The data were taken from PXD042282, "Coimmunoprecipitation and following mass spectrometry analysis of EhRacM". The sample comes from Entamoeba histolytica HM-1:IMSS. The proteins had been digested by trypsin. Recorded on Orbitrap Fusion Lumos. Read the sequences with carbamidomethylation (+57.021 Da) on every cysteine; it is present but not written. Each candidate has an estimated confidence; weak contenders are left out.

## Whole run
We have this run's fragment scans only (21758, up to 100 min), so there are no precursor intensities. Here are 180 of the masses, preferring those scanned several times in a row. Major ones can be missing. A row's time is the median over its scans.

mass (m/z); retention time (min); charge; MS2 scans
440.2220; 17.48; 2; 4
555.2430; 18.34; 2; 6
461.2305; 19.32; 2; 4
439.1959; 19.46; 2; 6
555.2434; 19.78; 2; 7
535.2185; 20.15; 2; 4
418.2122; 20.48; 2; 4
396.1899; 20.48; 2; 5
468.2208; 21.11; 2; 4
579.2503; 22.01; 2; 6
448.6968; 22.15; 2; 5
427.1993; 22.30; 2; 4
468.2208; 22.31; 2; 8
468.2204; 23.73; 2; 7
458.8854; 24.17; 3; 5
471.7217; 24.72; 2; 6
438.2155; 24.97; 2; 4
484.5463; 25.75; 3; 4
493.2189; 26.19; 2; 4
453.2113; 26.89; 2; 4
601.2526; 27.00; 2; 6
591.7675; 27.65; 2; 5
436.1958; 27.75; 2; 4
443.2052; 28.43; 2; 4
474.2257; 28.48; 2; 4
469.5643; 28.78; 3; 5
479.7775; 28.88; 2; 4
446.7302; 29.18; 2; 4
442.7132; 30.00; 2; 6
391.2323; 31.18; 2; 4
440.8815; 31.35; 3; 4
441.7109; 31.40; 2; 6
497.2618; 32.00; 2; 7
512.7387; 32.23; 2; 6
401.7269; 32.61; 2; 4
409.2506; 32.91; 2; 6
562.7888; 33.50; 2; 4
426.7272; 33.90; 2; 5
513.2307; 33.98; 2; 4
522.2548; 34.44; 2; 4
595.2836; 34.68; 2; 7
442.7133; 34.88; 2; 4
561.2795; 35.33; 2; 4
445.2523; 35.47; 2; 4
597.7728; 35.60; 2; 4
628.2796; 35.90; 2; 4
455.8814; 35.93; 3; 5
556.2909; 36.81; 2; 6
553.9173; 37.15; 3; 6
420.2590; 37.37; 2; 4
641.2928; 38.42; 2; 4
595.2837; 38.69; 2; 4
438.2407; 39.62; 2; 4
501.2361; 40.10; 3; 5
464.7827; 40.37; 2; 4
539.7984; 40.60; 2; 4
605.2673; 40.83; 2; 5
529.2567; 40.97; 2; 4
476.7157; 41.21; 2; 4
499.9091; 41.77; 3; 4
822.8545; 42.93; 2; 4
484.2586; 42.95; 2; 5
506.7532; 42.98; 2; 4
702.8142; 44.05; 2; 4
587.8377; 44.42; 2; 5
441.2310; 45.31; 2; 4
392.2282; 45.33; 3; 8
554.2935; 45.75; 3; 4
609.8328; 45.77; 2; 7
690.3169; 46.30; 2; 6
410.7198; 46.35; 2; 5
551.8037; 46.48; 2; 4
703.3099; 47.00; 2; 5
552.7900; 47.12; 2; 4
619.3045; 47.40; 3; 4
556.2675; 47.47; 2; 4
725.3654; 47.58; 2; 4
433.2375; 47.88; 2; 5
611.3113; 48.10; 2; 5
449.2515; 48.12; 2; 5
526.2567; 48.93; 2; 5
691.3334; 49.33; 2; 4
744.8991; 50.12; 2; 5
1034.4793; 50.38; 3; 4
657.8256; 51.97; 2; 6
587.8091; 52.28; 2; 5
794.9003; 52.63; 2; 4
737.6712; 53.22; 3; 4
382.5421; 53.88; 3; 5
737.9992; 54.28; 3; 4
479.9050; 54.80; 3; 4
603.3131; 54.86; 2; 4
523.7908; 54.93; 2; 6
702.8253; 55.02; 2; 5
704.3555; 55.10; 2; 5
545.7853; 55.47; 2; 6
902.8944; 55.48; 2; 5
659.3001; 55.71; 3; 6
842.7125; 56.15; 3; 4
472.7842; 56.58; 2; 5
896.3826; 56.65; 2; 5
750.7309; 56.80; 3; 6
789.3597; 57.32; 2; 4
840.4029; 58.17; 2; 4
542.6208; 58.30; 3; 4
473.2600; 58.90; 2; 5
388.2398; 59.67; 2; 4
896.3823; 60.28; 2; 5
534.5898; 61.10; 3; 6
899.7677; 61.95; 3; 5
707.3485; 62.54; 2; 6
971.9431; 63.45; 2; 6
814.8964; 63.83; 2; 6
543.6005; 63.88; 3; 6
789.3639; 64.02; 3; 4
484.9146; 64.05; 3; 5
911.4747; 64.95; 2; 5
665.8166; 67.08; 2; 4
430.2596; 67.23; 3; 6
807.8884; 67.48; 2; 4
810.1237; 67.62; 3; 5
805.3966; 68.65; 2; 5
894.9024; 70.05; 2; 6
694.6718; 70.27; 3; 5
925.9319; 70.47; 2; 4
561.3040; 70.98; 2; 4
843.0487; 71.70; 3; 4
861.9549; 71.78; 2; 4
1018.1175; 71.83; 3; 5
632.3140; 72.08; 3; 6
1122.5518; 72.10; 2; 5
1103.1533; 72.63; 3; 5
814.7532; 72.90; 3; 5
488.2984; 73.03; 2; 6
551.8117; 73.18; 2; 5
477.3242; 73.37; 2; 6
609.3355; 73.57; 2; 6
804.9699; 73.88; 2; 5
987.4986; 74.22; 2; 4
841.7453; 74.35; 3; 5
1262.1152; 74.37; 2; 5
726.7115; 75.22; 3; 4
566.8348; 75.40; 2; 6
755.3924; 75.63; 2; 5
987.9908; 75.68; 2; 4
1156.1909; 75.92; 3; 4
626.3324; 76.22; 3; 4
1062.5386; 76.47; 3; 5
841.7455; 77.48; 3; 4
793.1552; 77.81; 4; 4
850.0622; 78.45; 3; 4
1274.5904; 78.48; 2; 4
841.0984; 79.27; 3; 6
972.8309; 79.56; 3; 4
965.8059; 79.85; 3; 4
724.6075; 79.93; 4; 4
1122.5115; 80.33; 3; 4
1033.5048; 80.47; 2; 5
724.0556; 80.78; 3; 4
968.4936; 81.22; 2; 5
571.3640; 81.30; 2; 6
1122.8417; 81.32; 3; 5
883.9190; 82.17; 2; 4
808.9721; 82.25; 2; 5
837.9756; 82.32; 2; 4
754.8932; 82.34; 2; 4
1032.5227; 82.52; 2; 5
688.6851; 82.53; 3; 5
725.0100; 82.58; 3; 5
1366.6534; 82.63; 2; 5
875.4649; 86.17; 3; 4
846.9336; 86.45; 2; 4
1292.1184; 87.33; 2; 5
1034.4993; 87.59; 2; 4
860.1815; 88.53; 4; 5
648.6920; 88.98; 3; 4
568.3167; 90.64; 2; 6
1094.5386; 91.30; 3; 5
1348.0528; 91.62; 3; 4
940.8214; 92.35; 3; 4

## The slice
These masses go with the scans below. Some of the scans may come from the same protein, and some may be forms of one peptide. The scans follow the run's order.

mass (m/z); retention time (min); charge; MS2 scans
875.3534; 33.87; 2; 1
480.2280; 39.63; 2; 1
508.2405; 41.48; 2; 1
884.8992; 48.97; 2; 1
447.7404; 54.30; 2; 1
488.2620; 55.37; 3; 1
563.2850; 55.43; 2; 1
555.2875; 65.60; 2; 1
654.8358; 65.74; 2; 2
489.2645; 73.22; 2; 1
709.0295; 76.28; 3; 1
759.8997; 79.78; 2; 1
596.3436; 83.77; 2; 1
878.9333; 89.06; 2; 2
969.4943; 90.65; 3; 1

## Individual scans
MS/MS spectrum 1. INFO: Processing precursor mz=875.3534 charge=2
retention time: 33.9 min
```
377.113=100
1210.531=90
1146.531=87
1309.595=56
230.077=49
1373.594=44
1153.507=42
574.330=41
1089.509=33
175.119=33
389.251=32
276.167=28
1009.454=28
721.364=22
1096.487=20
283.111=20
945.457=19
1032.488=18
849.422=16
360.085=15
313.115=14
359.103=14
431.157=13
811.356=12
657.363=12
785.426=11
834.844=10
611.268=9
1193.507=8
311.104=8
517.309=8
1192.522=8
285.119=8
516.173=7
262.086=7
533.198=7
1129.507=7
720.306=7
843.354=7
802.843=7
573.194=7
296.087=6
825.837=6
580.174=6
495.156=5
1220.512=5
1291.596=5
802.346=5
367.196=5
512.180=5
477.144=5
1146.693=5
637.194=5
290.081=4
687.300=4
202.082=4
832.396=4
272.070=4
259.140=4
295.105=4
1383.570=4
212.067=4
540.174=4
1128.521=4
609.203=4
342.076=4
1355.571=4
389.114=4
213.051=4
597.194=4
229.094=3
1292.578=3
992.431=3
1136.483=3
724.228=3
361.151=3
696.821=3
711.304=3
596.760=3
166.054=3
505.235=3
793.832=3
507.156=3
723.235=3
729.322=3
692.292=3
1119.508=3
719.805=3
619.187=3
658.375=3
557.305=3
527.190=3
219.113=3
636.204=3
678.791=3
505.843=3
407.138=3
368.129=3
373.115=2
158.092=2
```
Peptide candidates:
1. DNM[Oxidation]YGGSCQM[Oxidation]GQLTR [99%]
Matched peaks: 158.09 = y1-17, 175.12 = y1, 202.08 = a2, 212.07 = b2-18, 213.05 = b2-17, 230.08 = b2, 259.14 = y2-17, 262.09 = NM[Oxidation] internal, 276.17 = y2, 283.11 = M[Oxidation]Y-28 internal, 311.10 = M[Oxidation]Y internal, 313.12 = b3-64, 359.10 = b3-18, 360.09 = b3-17, 368.13 = M[Oxidation]YG internal, 377.11 = b3, 389.25 = y3, 505.24 = y8^2, 512.18 = a4, 517.31 = y4, 533.20 = b5-64, 540.17 = b4, 557.31 = y5-17, 574.33 = y5, 580.17 = b5-17, 596.76 = y11-18^2, 597.19 = b5, 636.20 = b6-18, 637.19 = b6-17, 657.36 = y6-64, 678.79 = y12-17^2, 687.30 = y12^2, 721.36 = y6, 723.24 = b7-18, 724.23 = b7-17, 785.43 = y7-64, 832.40 = y7-17, 843.35 = prec-64^2, 849.42 = y7, 945.46 = y8-64, 992.43 = y8-17, 1009.45 = y8, 1032.49 = y9-64, 1089.51 = y10-64, 1096.49 = y9, 1136.48 = y10-17, 1146.53 = y11-64, 1153.51 = y10, 1192.52 = y11-18, 1193.51 = y11-17, 1210.53 = y11, 1309.60 = y12-64, 1355.57 = y12-18, 1373.59 = y12

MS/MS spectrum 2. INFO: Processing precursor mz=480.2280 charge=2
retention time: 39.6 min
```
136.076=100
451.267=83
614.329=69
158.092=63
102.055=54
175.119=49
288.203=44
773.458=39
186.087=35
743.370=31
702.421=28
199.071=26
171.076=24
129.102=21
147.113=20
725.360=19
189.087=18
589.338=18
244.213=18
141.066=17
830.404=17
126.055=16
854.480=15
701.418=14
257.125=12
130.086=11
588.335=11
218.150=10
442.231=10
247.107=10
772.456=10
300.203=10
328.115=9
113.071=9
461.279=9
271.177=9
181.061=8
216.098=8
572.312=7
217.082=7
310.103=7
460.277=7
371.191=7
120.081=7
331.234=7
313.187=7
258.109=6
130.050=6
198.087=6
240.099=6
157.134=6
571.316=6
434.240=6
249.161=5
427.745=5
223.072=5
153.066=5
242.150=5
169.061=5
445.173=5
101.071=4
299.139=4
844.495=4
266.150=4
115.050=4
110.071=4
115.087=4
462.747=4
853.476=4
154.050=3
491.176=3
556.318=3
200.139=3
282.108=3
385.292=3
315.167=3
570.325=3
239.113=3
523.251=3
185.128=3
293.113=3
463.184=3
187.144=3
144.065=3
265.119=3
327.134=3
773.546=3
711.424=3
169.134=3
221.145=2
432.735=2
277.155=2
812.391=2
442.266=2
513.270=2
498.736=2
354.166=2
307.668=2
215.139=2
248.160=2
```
Peptide candidates:
1. ESEYYIR [99%]
Matched peaks: 102.06 = a1, 136.08 = imm. Y, 158.09 = y1-17, 175.12 = y1, 189.09 = a2, 199.07 = b2-18, 217.08 = b2, 249.16 = YI-28 internal, 265.12 = EY-28 internal, 271.18 = y2-17, 277.16 = YI internal, 288.20 = y2, 293.11 = EY internal, 299.14 = YY-28 internal, 307.67 = y4^2, 327.13 = YY internal, 328.12 = b3-18, 434.24 = y3-17, 451.27 = y3, 491.18 = b4-18, 614.33 = y4, 725.36 = y5-18, 743.37 = y5, 812.39 = y6-18, 830.40 = y6
Apparently also in the isolation window: NAAIQELAK (2+), giving 147.11 = y1, 186.09 = b2, 218.15 = y2, 257.13 = b3, 331.23 = y3, 460.28 = y4, 588.34 = y5, 701.42 = y6, 772.46 = y7

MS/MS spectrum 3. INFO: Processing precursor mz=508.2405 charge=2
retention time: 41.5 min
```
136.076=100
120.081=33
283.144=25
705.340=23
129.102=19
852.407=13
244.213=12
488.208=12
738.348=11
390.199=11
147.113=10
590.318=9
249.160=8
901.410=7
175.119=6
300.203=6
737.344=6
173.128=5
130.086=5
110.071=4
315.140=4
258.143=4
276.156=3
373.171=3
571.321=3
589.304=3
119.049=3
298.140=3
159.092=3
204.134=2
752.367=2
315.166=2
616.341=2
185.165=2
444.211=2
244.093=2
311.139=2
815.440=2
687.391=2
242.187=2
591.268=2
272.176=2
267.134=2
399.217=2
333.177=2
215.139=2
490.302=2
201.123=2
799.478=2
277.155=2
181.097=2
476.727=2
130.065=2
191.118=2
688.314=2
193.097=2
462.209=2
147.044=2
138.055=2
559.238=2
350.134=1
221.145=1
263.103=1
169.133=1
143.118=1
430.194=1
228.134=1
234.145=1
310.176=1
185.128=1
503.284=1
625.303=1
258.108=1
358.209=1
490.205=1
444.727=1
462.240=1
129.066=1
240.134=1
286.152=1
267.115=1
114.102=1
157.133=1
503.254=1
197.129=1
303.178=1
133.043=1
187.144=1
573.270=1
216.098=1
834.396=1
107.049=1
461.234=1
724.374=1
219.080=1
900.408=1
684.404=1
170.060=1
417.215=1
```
Peptide candidates:
1. YFDSINEK [99%]
Matched peaks: 120.08 = imm. F, 129.10 = y1-18, 130.09 = y1-17, 136.08 = imm. Y, 147.11 = y1, 173.13 = SI-28 internal, 201.12 = SI internal, 216.10 = NE-28 internal, 228.13 = IN internal, 244.09 = NE internal, 258.14 = y2-18, 263.10 = FD internal, 276.16 = y2, 283.14 = a2, 311.14 = b2, 315.17 = SIN internal, 350.13 = FDS internal, 373.17 = y3-17, 390.20 = y3, 430.19 = DSIN internal, 444.21 = SINE internal, 503.28 = y4, 590.32 = y5, 688.31 = y6-17, 705.34 = y6, 834.40 = y7-18, 852.41 = y7
Apparently also in the isolation window: IYFEQEGK (2+), giving 204.13 = y2, 277.16 = b2, 333.18 = y3, 461.23 = y4, 737.34 = y6, 900.41 = y7

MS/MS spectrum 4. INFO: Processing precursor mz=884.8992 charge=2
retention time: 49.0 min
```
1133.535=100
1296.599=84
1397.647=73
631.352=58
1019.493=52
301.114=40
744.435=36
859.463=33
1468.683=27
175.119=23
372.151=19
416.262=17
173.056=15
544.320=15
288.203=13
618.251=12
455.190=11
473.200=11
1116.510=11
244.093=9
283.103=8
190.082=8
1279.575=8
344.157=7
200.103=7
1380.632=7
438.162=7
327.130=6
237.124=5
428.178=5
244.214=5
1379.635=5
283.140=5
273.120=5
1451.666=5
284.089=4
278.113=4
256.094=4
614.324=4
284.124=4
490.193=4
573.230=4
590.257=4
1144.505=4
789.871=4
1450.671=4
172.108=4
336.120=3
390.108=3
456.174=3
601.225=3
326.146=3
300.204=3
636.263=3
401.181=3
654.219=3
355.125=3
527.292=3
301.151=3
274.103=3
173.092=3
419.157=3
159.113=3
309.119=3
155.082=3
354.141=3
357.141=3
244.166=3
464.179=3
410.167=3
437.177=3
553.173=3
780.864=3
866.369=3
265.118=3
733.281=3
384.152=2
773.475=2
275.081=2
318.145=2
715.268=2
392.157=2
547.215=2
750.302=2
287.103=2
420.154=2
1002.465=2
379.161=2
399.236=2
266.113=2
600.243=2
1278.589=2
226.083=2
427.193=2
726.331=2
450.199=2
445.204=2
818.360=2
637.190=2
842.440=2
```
Peptide candidates:
1. GDQATYNCDISQQLR [99%]
Matched peaks: 155.08 = AT-18 internal, 172.11 = QA-28 internal, 173.06 = b2, 173.09 = AT internal, 175.12 = y1, 200.10 = QA internal, 237.12 = TY-28 internal, 244.09 = DQ internal, 265.12 = TY internal, 273.12 = a3, 275.08 = NC internal, 278.11 = YN internal, 283.10 = b3-18, 283.14 = QAT-18 internal, 284.09 = b3-17, 288.20 = y2, 301.11 = b3, 301.15 = QAT internal, 344.16 = a4, 354.14 = b4-18, 355.13 = b4-17, 372.15 = b4, 379.16 = TYN internal, 390.11 = NCD internal, 399.24 = y3-17, 416.26 = y3, 445.20 = a5, 450.20 = ATYN internal, 455.19 = b5-18, 456.17 = b5-17, 473.20 = b5, 527.29 = y4-17, 544.32 = y4, 553.17 = YNCD internal, 614.32 = y5-17, 618.25 = b6-18, 631.35 = y5, 636.26 = b6, 726.33 = y12-17^2, 733.28 = b7-17, 744.44 = y6, 750.30 = b7, 789.87 = y13-18^2, 842.44 = y7-17, 859.46 = y7, 1002.47 = y8-17, 1019.49 = y8, 1116.51 = y9-17, 1133.54 = y9, 1278.59 = y10-18, 1279.58 = y10-17, 1296.60 = y10, 1379.64 = y11-18, 1380.63 = y11-17, 1397.65 = y11, 1450.67 = y12-18, 1451.67 = y12-17, 1468.68 = y12

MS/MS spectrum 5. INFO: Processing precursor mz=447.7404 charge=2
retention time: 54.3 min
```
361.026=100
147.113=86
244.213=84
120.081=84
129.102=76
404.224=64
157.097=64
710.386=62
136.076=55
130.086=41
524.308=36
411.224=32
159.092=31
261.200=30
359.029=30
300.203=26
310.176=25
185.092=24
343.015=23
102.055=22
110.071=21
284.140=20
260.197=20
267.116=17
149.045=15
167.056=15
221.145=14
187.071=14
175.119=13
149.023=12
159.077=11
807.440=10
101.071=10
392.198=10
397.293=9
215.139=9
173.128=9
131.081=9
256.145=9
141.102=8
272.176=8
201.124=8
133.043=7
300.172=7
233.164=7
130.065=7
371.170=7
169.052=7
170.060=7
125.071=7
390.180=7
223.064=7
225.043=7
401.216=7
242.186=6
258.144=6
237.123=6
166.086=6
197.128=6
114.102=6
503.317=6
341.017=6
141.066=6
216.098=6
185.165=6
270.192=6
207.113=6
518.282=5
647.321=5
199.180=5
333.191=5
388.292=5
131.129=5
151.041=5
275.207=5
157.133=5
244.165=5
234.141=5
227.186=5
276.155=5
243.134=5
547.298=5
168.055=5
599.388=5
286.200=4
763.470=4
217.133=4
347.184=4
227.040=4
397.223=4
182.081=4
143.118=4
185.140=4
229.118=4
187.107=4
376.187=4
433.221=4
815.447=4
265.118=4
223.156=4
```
Peptide candidates:
1. SPWLTYK [99%]
Matched peaks: 129.10 = y1-18, 130.09 = y1-17, 136.08 = imm. Y, 147.11 = y1, 157.10 = a2, 159.09 = imm. W, 185.09 = b2, 310.18 = y2, 347.18 = y5-17^2, 371.17 = b3, 397.22 = PWL internal, 401.22 = WLT internal, 404.22 = y6^2, 411.22 = y3, 524.31 = y4, 710.39 = y5, 807.44 = y6

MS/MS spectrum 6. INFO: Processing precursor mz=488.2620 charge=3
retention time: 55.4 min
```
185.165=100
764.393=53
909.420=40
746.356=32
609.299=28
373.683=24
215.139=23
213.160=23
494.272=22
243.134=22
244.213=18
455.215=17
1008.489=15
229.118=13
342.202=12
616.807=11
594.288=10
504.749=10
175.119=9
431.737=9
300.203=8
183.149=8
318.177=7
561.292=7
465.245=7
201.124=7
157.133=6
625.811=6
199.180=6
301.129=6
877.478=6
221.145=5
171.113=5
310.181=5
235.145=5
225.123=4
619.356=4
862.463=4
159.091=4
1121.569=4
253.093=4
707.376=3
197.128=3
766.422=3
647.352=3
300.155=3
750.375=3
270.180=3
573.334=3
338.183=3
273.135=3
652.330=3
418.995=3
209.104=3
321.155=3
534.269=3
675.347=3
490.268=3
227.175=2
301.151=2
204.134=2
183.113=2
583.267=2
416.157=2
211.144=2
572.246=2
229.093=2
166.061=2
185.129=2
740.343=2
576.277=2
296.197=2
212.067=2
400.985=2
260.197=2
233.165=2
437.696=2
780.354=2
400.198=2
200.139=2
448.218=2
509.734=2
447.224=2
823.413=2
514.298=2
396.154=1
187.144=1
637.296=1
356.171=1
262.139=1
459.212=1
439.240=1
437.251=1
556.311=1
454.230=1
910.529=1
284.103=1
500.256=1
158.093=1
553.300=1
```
Peptide candidates:
1. LVELVYHDGVYR [99%]
Matched peaks: 158.09 = y1-17, 175.12 = y1, 185.17 = a2, 201.12 = VE-28 internal, 213.16 = b2, 215.14 = EL-28 internal, 225.12 = EL-18 internal, 229.12 = VE internal, 243.13 = EL internal, 253.09 = HD internal, 273.14 = YH-28 internal, 301.13 = YH internal, 321.16 = y2-17, 338.18 = y2, 342.20 = b3, 373.68 = y6^2, 400.20 = VYH internal, 416.16 = YHD internal, 437.25 = y3, 455.22 = y7^2, 494.27 = y4, 504.75 = y8^2, 561.29 = y9^2, 609.30 = y5, 616.81 = y10-18^2, 625.81 = y10^2, 675.35 = y11^2, 746.36 = y6, 909.42 = y7, 1008.49 = y8, 1121.57 = y9

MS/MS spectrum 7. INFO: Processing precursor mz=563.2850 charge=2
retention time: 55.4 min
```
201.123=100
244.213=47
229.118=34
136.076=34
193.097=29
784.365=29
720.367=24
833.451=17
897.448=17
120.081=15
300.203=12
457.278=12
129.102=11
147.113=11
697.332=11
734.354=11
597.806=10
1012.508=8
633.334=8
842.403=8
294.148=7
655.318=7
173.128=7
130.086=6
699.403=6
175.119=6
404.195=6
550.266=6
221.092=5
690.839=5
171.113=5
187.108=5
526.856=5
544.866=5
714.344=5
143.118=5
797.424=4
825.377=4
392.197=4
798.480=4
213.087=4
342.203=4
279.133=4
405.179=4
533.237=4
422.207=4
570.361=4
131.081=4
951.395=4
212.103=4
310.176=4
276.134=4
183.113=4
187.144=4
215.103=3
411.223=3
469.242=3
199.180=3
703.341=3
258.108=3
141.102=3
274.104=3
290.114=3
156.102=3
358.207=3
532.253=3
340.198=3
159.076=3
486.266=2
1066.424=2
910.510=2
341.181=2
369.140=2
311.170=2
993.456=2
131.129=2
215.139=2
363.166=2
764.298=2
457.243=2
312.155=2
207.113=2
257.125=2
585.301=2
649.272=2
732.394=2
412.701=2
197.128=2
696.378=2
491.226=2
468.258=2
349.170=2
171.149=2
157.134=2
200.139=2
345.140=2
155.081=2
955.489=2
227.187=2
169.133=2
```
Peptide candidates:
1. DILSFQQM[Oxidation]K [99%]
Matched peaks: 120.08 = imm. F, 129.10 = y1-18, 130.09 = y1-17, 147.11 = y1, 201.12 = a2, 229.12 = b2, 294.15 = y2, 342.20 = b3, 349.17 = y5^2, 358.21 = y3-64, 363.17 = SFQ internal, 404.20 = y3-18, 405.18 = y3-17, 411.22 = b4-18, 422.21 = y3, 486.27 = y4-64, 491.23 = SFQQ internal, 532.25 = y4-18, 533.24 = y4-17, 550.27 = y4, 633.33 = y5-64, 697.33 = y5, 720.37 = y6-64, 784.37 = y6, 833.45 = y7-64, 897.45 = y7

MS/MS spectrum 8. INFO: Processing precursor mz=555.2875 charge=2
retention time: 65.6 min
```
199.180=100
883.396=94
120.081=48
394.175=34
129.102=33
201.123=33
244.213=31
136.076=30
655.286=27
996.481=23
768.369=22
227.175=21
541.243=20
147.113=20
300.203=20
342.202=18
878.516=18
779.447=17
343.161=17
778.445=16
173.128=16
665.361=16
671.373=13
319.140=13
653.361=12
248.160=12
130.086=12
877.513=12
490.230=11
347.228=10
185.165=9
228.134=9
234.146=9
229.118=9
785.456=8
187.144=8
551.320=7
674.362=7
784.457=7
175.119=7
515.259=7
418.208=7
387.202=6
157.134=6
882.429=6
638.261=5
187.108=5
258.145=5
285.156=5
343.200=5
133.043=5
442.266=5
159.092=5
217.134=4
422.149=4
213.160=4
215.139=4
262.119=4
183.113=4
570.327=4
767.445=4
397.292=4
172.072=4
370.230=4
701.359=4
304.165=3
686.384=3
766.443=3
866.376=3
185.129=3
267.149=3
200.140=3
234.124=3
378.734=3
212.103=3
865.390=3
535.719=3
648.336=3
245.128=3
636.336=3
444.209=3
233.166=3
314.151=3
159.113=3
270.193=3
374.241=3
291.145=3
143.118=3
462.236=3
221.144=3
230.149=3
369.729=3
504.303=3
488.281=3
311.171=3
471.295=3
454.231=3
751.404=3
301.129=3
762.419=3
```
Peptide candidates:
1. LLDLNFCSK [99%]
Matched peaks: 120.08 = imm. F, 129.10 = y1-18, 130.09 = y1-17, 133.04 = imm. C(cam), 147.11 = y1, 199.18 = a2, 200.14 = LN-28 internal, 201.12 = LD-28 internal, 227.18 = b2, 228.13 = LN internal, 229.12 = LD internal, 234.15 = y2, 262.12 = y4-18^2, 319.14 = y5-18^2, 342.20 = b3, 343.16 = DLN internal, 394.18 = y3, 422.15 = NFC internal, 490.23 = y8-17^2, 541.24 = y4, 551.32 = b5-18, 638.26 = y5-17, 655.29 = y5, 768.37 = y6, 865.39 = y7-18, 866.38 = y7-17, 883.40 = y7, 996.48 = y8
Apparently also in the isolation window: VKDVQTIVLNGFVTK (3+), giving 248.16 = y2, 343.20 = b3, 347.23 = y3, 442.27 = b4, 570.33 = b5, 665.36 = y6, 671.37 = b6, 778.45 = y7, 784.46 = b7, 877.51 = y8

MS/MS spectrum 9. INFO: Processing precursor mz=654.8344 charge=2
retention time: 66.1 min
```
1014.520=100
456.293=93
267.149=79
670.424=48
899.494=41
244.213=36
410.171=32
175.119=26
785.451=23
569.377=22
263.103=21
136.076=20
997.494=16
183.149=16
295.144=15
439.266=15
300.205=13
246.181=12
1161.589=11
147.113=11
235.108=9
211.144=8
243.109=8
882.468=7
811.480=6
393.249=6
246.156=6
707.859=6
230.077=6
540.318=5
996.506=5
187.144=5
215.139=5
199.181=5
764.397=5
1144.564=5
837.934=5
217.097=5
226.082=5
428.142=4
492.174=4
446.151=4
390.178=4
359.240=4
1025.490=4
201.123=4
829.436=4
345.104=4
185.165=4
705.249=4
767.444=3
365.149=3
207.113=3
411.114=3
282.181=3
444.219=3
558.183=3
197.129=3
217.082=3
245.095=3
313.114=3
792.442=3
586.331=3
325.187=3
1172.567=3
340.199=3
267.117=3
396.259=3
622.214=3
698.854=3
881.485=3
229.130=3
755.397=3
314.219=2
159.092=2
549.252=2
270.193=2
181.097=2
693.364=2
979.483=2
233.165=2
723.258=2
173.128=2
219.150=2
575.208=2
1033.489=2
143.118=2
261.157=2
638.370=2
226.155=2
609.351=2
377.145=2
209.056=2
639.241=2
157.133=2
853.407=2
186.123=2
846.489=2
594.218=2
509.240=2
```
Peptide candidates:
1. FFDNDTIPLAR [99%]
Matched peaks: 175.12 = y1, 183.15 = IP-28 internal, 187.14 = TI-28 internal, 197.13 = TI-18 internal, 211.14 = IP internal, 215.14 = TI internal, 217.08 = DT internal, 229.13 = y2-17, 230.08 = DN internal, 235.11 = FD-28 internal, 246.16 = y2, 263.10 = FD internal, 267.15 = a2, 282.18 = PLA internal, 295.14 = b2, 345.10 = DND internal, 359.24 = y3, 377.15 = FDN internal, 410.17 = b3, 439.27 = y4-17, 446.15 = DNDT internal, 456.29 = y4, 492.17 = FDND internal, 569.38 = y5, 622.21 = b5-17, 639.24 = b5, 670.42 = y6, 723.26 = b6-17, 767.44 = y7-18, 785.45 = y7, 881.49 = y8-18, 882.47 = y8-17, 899.49 = y8, 996.51 = y9-18, 997.49 = y9-17, 1014.52 = y9, 1144.56 = y10-17, 1161.59 = y10

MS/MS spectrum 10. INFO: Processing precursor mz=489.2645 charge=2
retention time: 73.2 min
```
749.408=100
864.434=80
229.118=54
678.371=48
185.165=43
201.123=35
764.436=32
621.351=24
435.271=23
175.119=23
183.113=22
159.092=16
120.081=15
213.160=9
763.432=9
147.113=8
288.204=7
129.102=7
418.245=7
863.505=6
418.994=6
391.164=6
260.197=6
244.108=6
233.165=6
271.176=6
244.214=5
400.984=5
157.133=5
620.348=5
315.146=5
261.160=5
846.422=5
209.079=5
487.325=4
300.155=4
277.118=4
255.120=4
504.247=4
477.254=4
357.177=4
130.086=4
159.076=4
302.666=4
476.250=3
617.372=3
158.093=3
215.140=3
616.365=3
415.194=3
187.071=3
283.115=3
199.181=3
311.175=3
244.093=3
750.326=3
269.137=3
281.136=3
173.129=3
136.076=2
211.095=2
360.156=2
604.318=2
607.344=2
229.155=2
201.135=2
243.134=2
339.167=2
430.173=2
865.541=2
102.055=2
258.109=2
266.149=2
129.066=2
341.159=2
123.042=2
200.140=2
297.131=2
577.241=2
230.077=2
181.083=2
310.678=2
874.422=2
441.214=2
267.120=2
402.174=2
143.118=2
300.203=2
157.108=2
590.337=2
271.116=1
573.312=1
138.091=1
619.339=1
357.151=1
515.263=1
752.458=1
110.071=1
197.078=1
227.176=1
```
Peptide candidates:
1. LDAGWFLR [99%]
Matched peaks: 120.08 = imm. F, 129.07 = AG internal, 157.11 = y1-18, 158.09 = y1-17, 159.08 = DA-28 internal, 159.09 = imm. W, 175.12 = y1, 187.07 = DA internal, 201.12 = a2, 229.12 = b2, 233.17 = FL-28 internal, 244.09 = DAG internal, 244.11 = GW internal, 261.16 = FL internal, 271.18 = y2-17, 288.20 = y2, 300.16 = b3, 302.67 = y4-17^2, 311.18 = y4^2, 315.15 = AGW internal, 339.17 = b4-18, 357.18 = b4, 418.25 = y3-17, 430.17 = DAGW internal, 435.27 = y3, 604.32 = y4-17, 621.35 = y4, 678.37 = y5, 749.41 = y6, 846.42 = y7-18, 864.43 = y7

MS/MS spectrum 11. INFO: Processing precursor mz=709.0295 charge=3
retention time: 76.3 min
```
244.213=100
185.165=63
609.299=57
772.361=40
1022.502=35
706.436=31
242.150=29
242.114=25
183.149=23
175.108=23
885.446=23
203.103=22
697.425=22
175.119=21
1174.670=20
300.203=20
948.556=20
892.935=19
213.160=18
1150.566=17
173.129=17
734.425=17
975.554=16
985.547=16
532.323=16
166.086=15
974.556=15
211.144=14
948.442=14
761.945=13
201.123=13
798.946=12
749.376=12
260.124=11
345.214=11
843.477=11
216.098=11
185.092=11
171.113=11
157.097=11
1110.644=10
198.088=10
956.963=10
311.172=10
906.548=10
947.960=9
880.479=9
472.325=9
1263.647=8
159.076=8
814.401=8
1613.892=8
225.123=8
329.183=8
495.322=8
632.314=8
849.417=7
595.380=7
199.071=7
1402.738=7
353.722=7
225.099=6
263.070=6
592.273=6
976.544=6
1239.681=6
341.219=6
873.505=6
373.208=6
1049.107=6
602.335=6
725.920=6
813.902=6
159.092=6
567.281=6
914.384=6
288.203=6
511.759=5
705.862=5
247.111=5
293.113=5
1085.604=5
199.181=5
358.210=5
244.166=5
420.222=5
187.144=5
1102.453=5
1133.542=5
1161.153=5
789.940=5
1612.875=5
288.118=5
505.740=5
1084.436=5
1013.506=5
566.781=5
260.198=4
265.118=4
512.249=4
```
Peptide candidates:
1. VIQSAESFLQHLYPSYSR [99%]
Matched peaks: 175.12 = y1, 185.17 = a2, 213.16 = b2, 288.12 = SAE internal, 311.17 = IQS-18 internal, 329.18 = IQS internal, 341.22 = b3, 511.76 = y8^2, 512.25 = y4, 566.78 = y9-18^2, 567.28 = y9-18^2 iso1, 592.27 = y5-17, 609.30 = y5, 705.86 = y11^2, 749.38 = y12^2, 772.36 = y6, 813.90 = y13^2, 814.40 = y13^2 iso1, 849.42 = y14^2, 885.45 = y7, 892.94 = y15^2, 947.96 = y16-18^2, 948.44 = y16-17^2, 956.96 = y16^2, 1013.51 = y17^2, 1022.50 = y8, 1133.54 = y9-17, 1150.57 = y9, 1263.65 = y10

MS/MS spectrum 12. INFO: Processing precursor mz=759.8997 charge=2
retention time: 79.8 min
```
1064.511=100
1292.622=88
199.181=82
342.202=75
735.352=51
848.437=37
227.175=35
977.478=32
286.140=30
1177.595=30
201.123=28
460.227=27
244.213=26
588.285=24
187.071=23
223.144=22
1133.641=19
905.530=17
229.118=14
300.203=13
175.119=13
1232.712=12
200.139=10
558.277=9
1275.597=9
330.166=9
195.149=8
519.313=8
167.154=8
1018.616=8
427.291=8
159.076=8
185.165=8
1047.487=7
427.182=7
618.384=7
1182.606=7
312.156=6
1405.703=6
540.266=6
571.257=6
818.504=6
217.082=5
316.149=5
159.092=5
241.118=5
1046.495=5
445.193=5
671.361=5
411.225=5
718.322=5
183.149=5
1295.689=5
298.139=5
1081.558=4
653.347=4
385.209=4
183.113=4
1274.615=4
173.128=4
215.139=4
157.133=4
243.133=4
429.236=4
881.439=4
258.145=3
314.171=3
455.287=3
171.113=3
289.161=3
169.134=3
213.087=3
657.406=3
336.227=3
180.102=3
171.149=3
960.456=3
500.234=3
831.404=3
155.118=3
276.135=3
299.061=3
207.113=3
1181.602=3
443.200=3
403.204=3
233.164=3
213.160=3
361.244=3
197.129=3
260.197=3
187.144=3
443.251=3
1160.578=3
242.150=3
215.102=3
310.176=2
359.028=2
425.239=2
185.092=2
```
Peptide candidates:
1. IIDISELFQGNNR [99%]
Matched peaks: 173.13 = IS-28 internal, 175.12 = y1, 183.11 = IS-18 internal, 199.18 = a2, 201.12 = IS internal, 215.14 = EL-28 internal, 217.08 = SE internal, 227.18 = b2, 229.12 = ID internal, 243.13 = EL internal, 276.14 = FQ internal, 289.16 = y2, 298.14 = DIS-18 internal, 312.16 = ISE-18 internal, 316.15 = DIS internal, 330.17 = ISE internal, 342.20 = b3, 403.20 = y3, 427.29 = a4, 429.24 = IDIS internal, 443.20 = y4-17, 443.25 = ISEL internal, 445.19 = DISE internal, 455.29 = b4, 460.23 = y4, 571.26 = y5-17, 588.29 = y5, 653.35 = b6-18, 671.36 = b6, 718.32 = y6-17, 735.35 = y6, 831.40 = y7-17, 848.44 = y7, 960.46 = y8-17, 977.48 = y8, 1046.50 = y9-18, 1047.49 = y9-17, 1064.51 = y9, 1160.58 = y10-17, 1177.60 = y10, 1274.62 = y11-18, 1275.60 = y11-17, 1292.62 = y11, 1405.70 = y12

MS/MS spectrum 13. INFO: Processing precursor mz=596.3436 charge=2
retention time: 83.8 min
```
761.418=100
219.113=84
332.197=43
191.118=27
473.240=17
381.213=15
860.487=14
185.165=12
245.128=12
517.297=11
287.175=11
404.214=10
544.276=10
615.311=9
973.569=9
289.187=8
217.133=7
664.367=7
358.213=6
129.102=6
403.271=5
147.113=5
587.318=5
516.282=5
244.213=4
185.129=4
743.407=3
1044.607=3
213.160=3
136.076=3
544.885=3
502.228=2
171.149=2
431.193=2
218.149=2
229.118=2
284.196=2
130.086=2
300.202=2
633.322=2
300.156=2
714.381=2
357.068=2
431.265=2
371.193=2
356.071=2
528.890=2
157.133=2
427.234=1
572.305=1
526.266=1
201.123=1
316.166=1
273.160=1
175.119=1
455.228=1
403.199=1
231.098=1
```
Peptide candidates:
1. FALVPFLDAAK [99%]
Matched peaks: 129.10 = y1-18, 130.09 = y1-17, 147.11 = y1, 157.13 = AL-28 internal, 185.13 = AL internal, 185.17 = LV-28 internal, 191.12 = a2, 201.12 = y2-17, 213.16 = LV internal, 217.13 = PF-28 internal, 218.15 = y2, 219.11 = b2, 229.12 = LD internal, 245.13 = PF internal, 284.20 = ALV internal, 289.19 = y3, 300.16 = LDA internal, 332.20 = b3, 358.21 = PFL internal, 371.19 = LDAA internal, 381.21 = y7^2, 403.27 = a4, 404.21 = y4, 431.27 = b4, 473.24 = PFLD internal, 517.30 = y5, 544.28 = PFLDA internal, 615.31 = PFLDAA internal, 664.37 = y6, 743.41 = y7-18, 761.42 = y7, 860.49 = y8, 973.57 = y9, 1044.61 = y10

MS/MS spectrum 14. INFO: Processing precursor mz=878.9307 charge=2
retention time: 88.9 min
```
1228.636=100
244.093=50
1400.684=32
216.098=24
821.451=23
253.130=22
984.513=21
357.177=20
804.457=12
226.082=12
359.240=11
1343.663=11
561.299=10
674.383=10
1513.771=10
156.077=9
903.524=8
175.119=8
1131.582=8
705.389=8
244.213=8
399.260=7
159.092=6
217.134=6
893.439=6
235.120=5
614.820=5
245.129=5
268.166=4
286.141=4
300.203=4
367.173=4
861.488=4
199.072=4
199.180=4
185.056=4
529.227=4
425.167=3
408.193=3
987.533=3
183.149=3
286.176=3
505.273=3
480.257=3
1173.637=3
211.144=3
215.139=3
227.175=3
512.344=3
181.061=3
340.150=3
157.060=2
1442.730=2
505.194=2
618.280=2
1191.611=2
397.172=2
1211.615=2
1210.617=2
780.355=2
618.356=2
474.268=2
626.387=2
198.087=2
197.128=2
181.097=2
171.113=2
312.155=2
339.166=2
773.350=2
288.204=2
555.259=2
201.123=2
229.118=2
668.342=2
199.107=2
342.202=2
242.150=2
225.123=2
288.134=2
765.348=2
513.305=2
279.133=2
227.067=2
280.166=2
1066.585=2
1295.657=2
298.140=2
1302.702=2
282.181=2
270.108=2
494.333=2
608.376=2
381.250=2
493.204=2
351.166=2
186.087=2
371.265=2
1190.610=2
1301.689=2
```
Peptide candidates:
1. NELGDPFYFISDALR [99%]
Matched peaks: 171.11 = LG internal, 175.12 = y1, 201.12 = IS internal, 216.10 = a2, 217.13 = PF-28 internal, 226.08 = b2-18, 227.07 = b2-17, 244.09 = b2, 245.13 = PF internal, 270.11 = GDP internal, 286.14 = LGD internal, 288.20 = y2, 339.17 = b3-18, 340.15 = b3-17, 357.18 = b3, 359.24 = y3, 397.17 = b4-17, 408.19 = PFY internal, 474.27 = y4, 529.23 = b5, 555.26 = PFYF internal, 561.30 = y5, 614.82 = y10^2, 668.34 = PFYFI internal, 674.38 = y6, 773.35 = b7, 821.45 = y7, 984.51 = y8, 1131.58 = y9, 1210.62 = y10-18, 1211.62 = y10-17, 1228.64 = y10, 1343.66 = y11, 1400.68 = y12, 1513.77 = y13

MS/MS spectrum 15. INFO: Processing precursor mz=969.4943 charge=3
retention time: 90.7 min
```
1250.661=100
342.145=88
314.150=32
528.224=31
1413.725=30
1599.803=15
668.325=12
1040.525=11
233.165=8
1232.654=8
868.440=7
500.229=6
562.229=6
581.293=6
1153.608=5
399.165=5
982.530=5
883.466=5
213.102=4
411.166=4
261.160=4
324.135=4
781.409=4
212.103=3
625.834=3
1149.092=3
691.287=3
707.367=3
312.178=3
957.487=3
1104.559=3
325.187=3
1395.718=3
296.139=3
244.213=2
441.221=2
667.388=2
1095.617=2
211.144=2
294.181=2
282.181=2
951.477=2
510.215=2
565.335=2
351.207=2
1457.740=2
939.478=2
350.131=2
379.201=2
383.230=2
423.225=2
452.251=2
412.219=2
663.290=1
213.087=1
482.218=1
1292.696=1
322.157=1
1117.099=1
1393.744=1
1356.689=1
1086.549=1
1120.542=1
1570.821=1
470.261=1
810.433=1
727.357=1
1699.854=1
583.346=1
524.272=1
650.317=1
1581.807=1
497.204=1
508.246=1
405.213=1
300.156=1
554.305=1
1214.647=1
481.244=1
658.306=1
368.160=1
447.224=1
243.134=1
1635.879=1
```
Peptide candidates:
1. FLEGYPNISSVELTNM[Oxidation]IVTDLIEHR [90%]
Matched peaks: 233.17 = a2, 261.16 = b2, 312.18 = y2, 325.19 = y5-18^2, 441.22 = y3, 447.22 = b4, 554.31 = y4, 667.39 = y5, 883.47 = y7, 982.53 = y8, 1095.62 = y9, 1117.10 = y20-64^2, 1149.09 = y20^2, 1292.70 = y11-64, 1356.69 = y11, 1393.74 = y12-64, 1457.74 = y12, 1570.82 = y13, 1635.88 = y14-64, 1699.85 = y14

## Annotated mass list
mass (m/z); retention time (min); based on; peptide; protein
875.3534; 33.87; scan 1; DNM[Oxidation]YGGSCQM[Oxidation]GQLTR; Acid phosphatase, putative (C4M8S6)
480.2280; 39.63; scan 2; ESEYYIR; Acid phosphatase, putative (C4M8S6)
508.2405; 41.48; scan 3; YFDSINEK; Retinoblatoma-binding protein 6, putative (C4LXP1)
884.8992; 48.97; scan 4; GDQATYNCDISQQLR; Acid phosphatase, putative (C4M8S6)
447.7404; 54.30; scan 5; SPWLTYK; Acid phosphatase, putative (C4M8S6)
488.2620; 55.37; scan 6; LVELVYHDGVYR; Acid phosphatase, putative (C4M8S6)
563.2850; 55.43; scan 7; DILSFQQM[Oxidation]K; Acid phosphatase, putative (C4M8S6)
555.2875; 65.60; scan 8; LLDLNFCSK; Acid phosphatase, putative (C4M8S6)
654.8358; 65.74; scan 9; FFDNDTIPLAR; Acid phosphatase, putative (C4M8S6)
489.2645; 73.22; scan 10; LDAGWFLR; Acid phosphatase, putative (C4M8S6)
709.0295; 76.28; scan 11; VIQSAESFLQHLYPSYSR; Acid phosphatase, putative (C4M8S6)
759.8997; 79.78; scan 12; IIDISELFQGNNR; Retinoblatoma-binding protein 6, putative (C4LXP1)
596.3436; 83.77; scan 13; FALVPFLDAAK; Uncharacterized protein (C4M0L3)
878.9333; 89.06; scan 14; NELGDPFYFISDALR; Uncharacterized protein (C4M0L3)
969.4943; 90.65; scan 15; FLEGYPNISSVELTNM[Oxidation]IVTDLIEHR; Uncharacterized protein (C4M0L3)

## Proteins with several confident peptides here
- Scans 1, 2, 4, 5, 6, 7, 8, 9, 10 and 11: 10 peptides of Acid phosphatase, putative (EHI_146950, C4M8S6). These scans cover residues 46-67, 96-110, 153-170, 280-319, 367-373 and 380-388 of its 418 residues.
- Scans 3 and 12: 2 peptides of Retinoblatoma-binding protein 6, putative (EHI_014000, C4LXP1). These scans cover residues 268-275 and 317-329 of its 394 residues.
- Scans 13, 14 and 15: 3 peptides of Uncharacterized protein (EHI_008370, C4M0L3). These scans cover residues 114-138 and 152-177 of its 385 residues.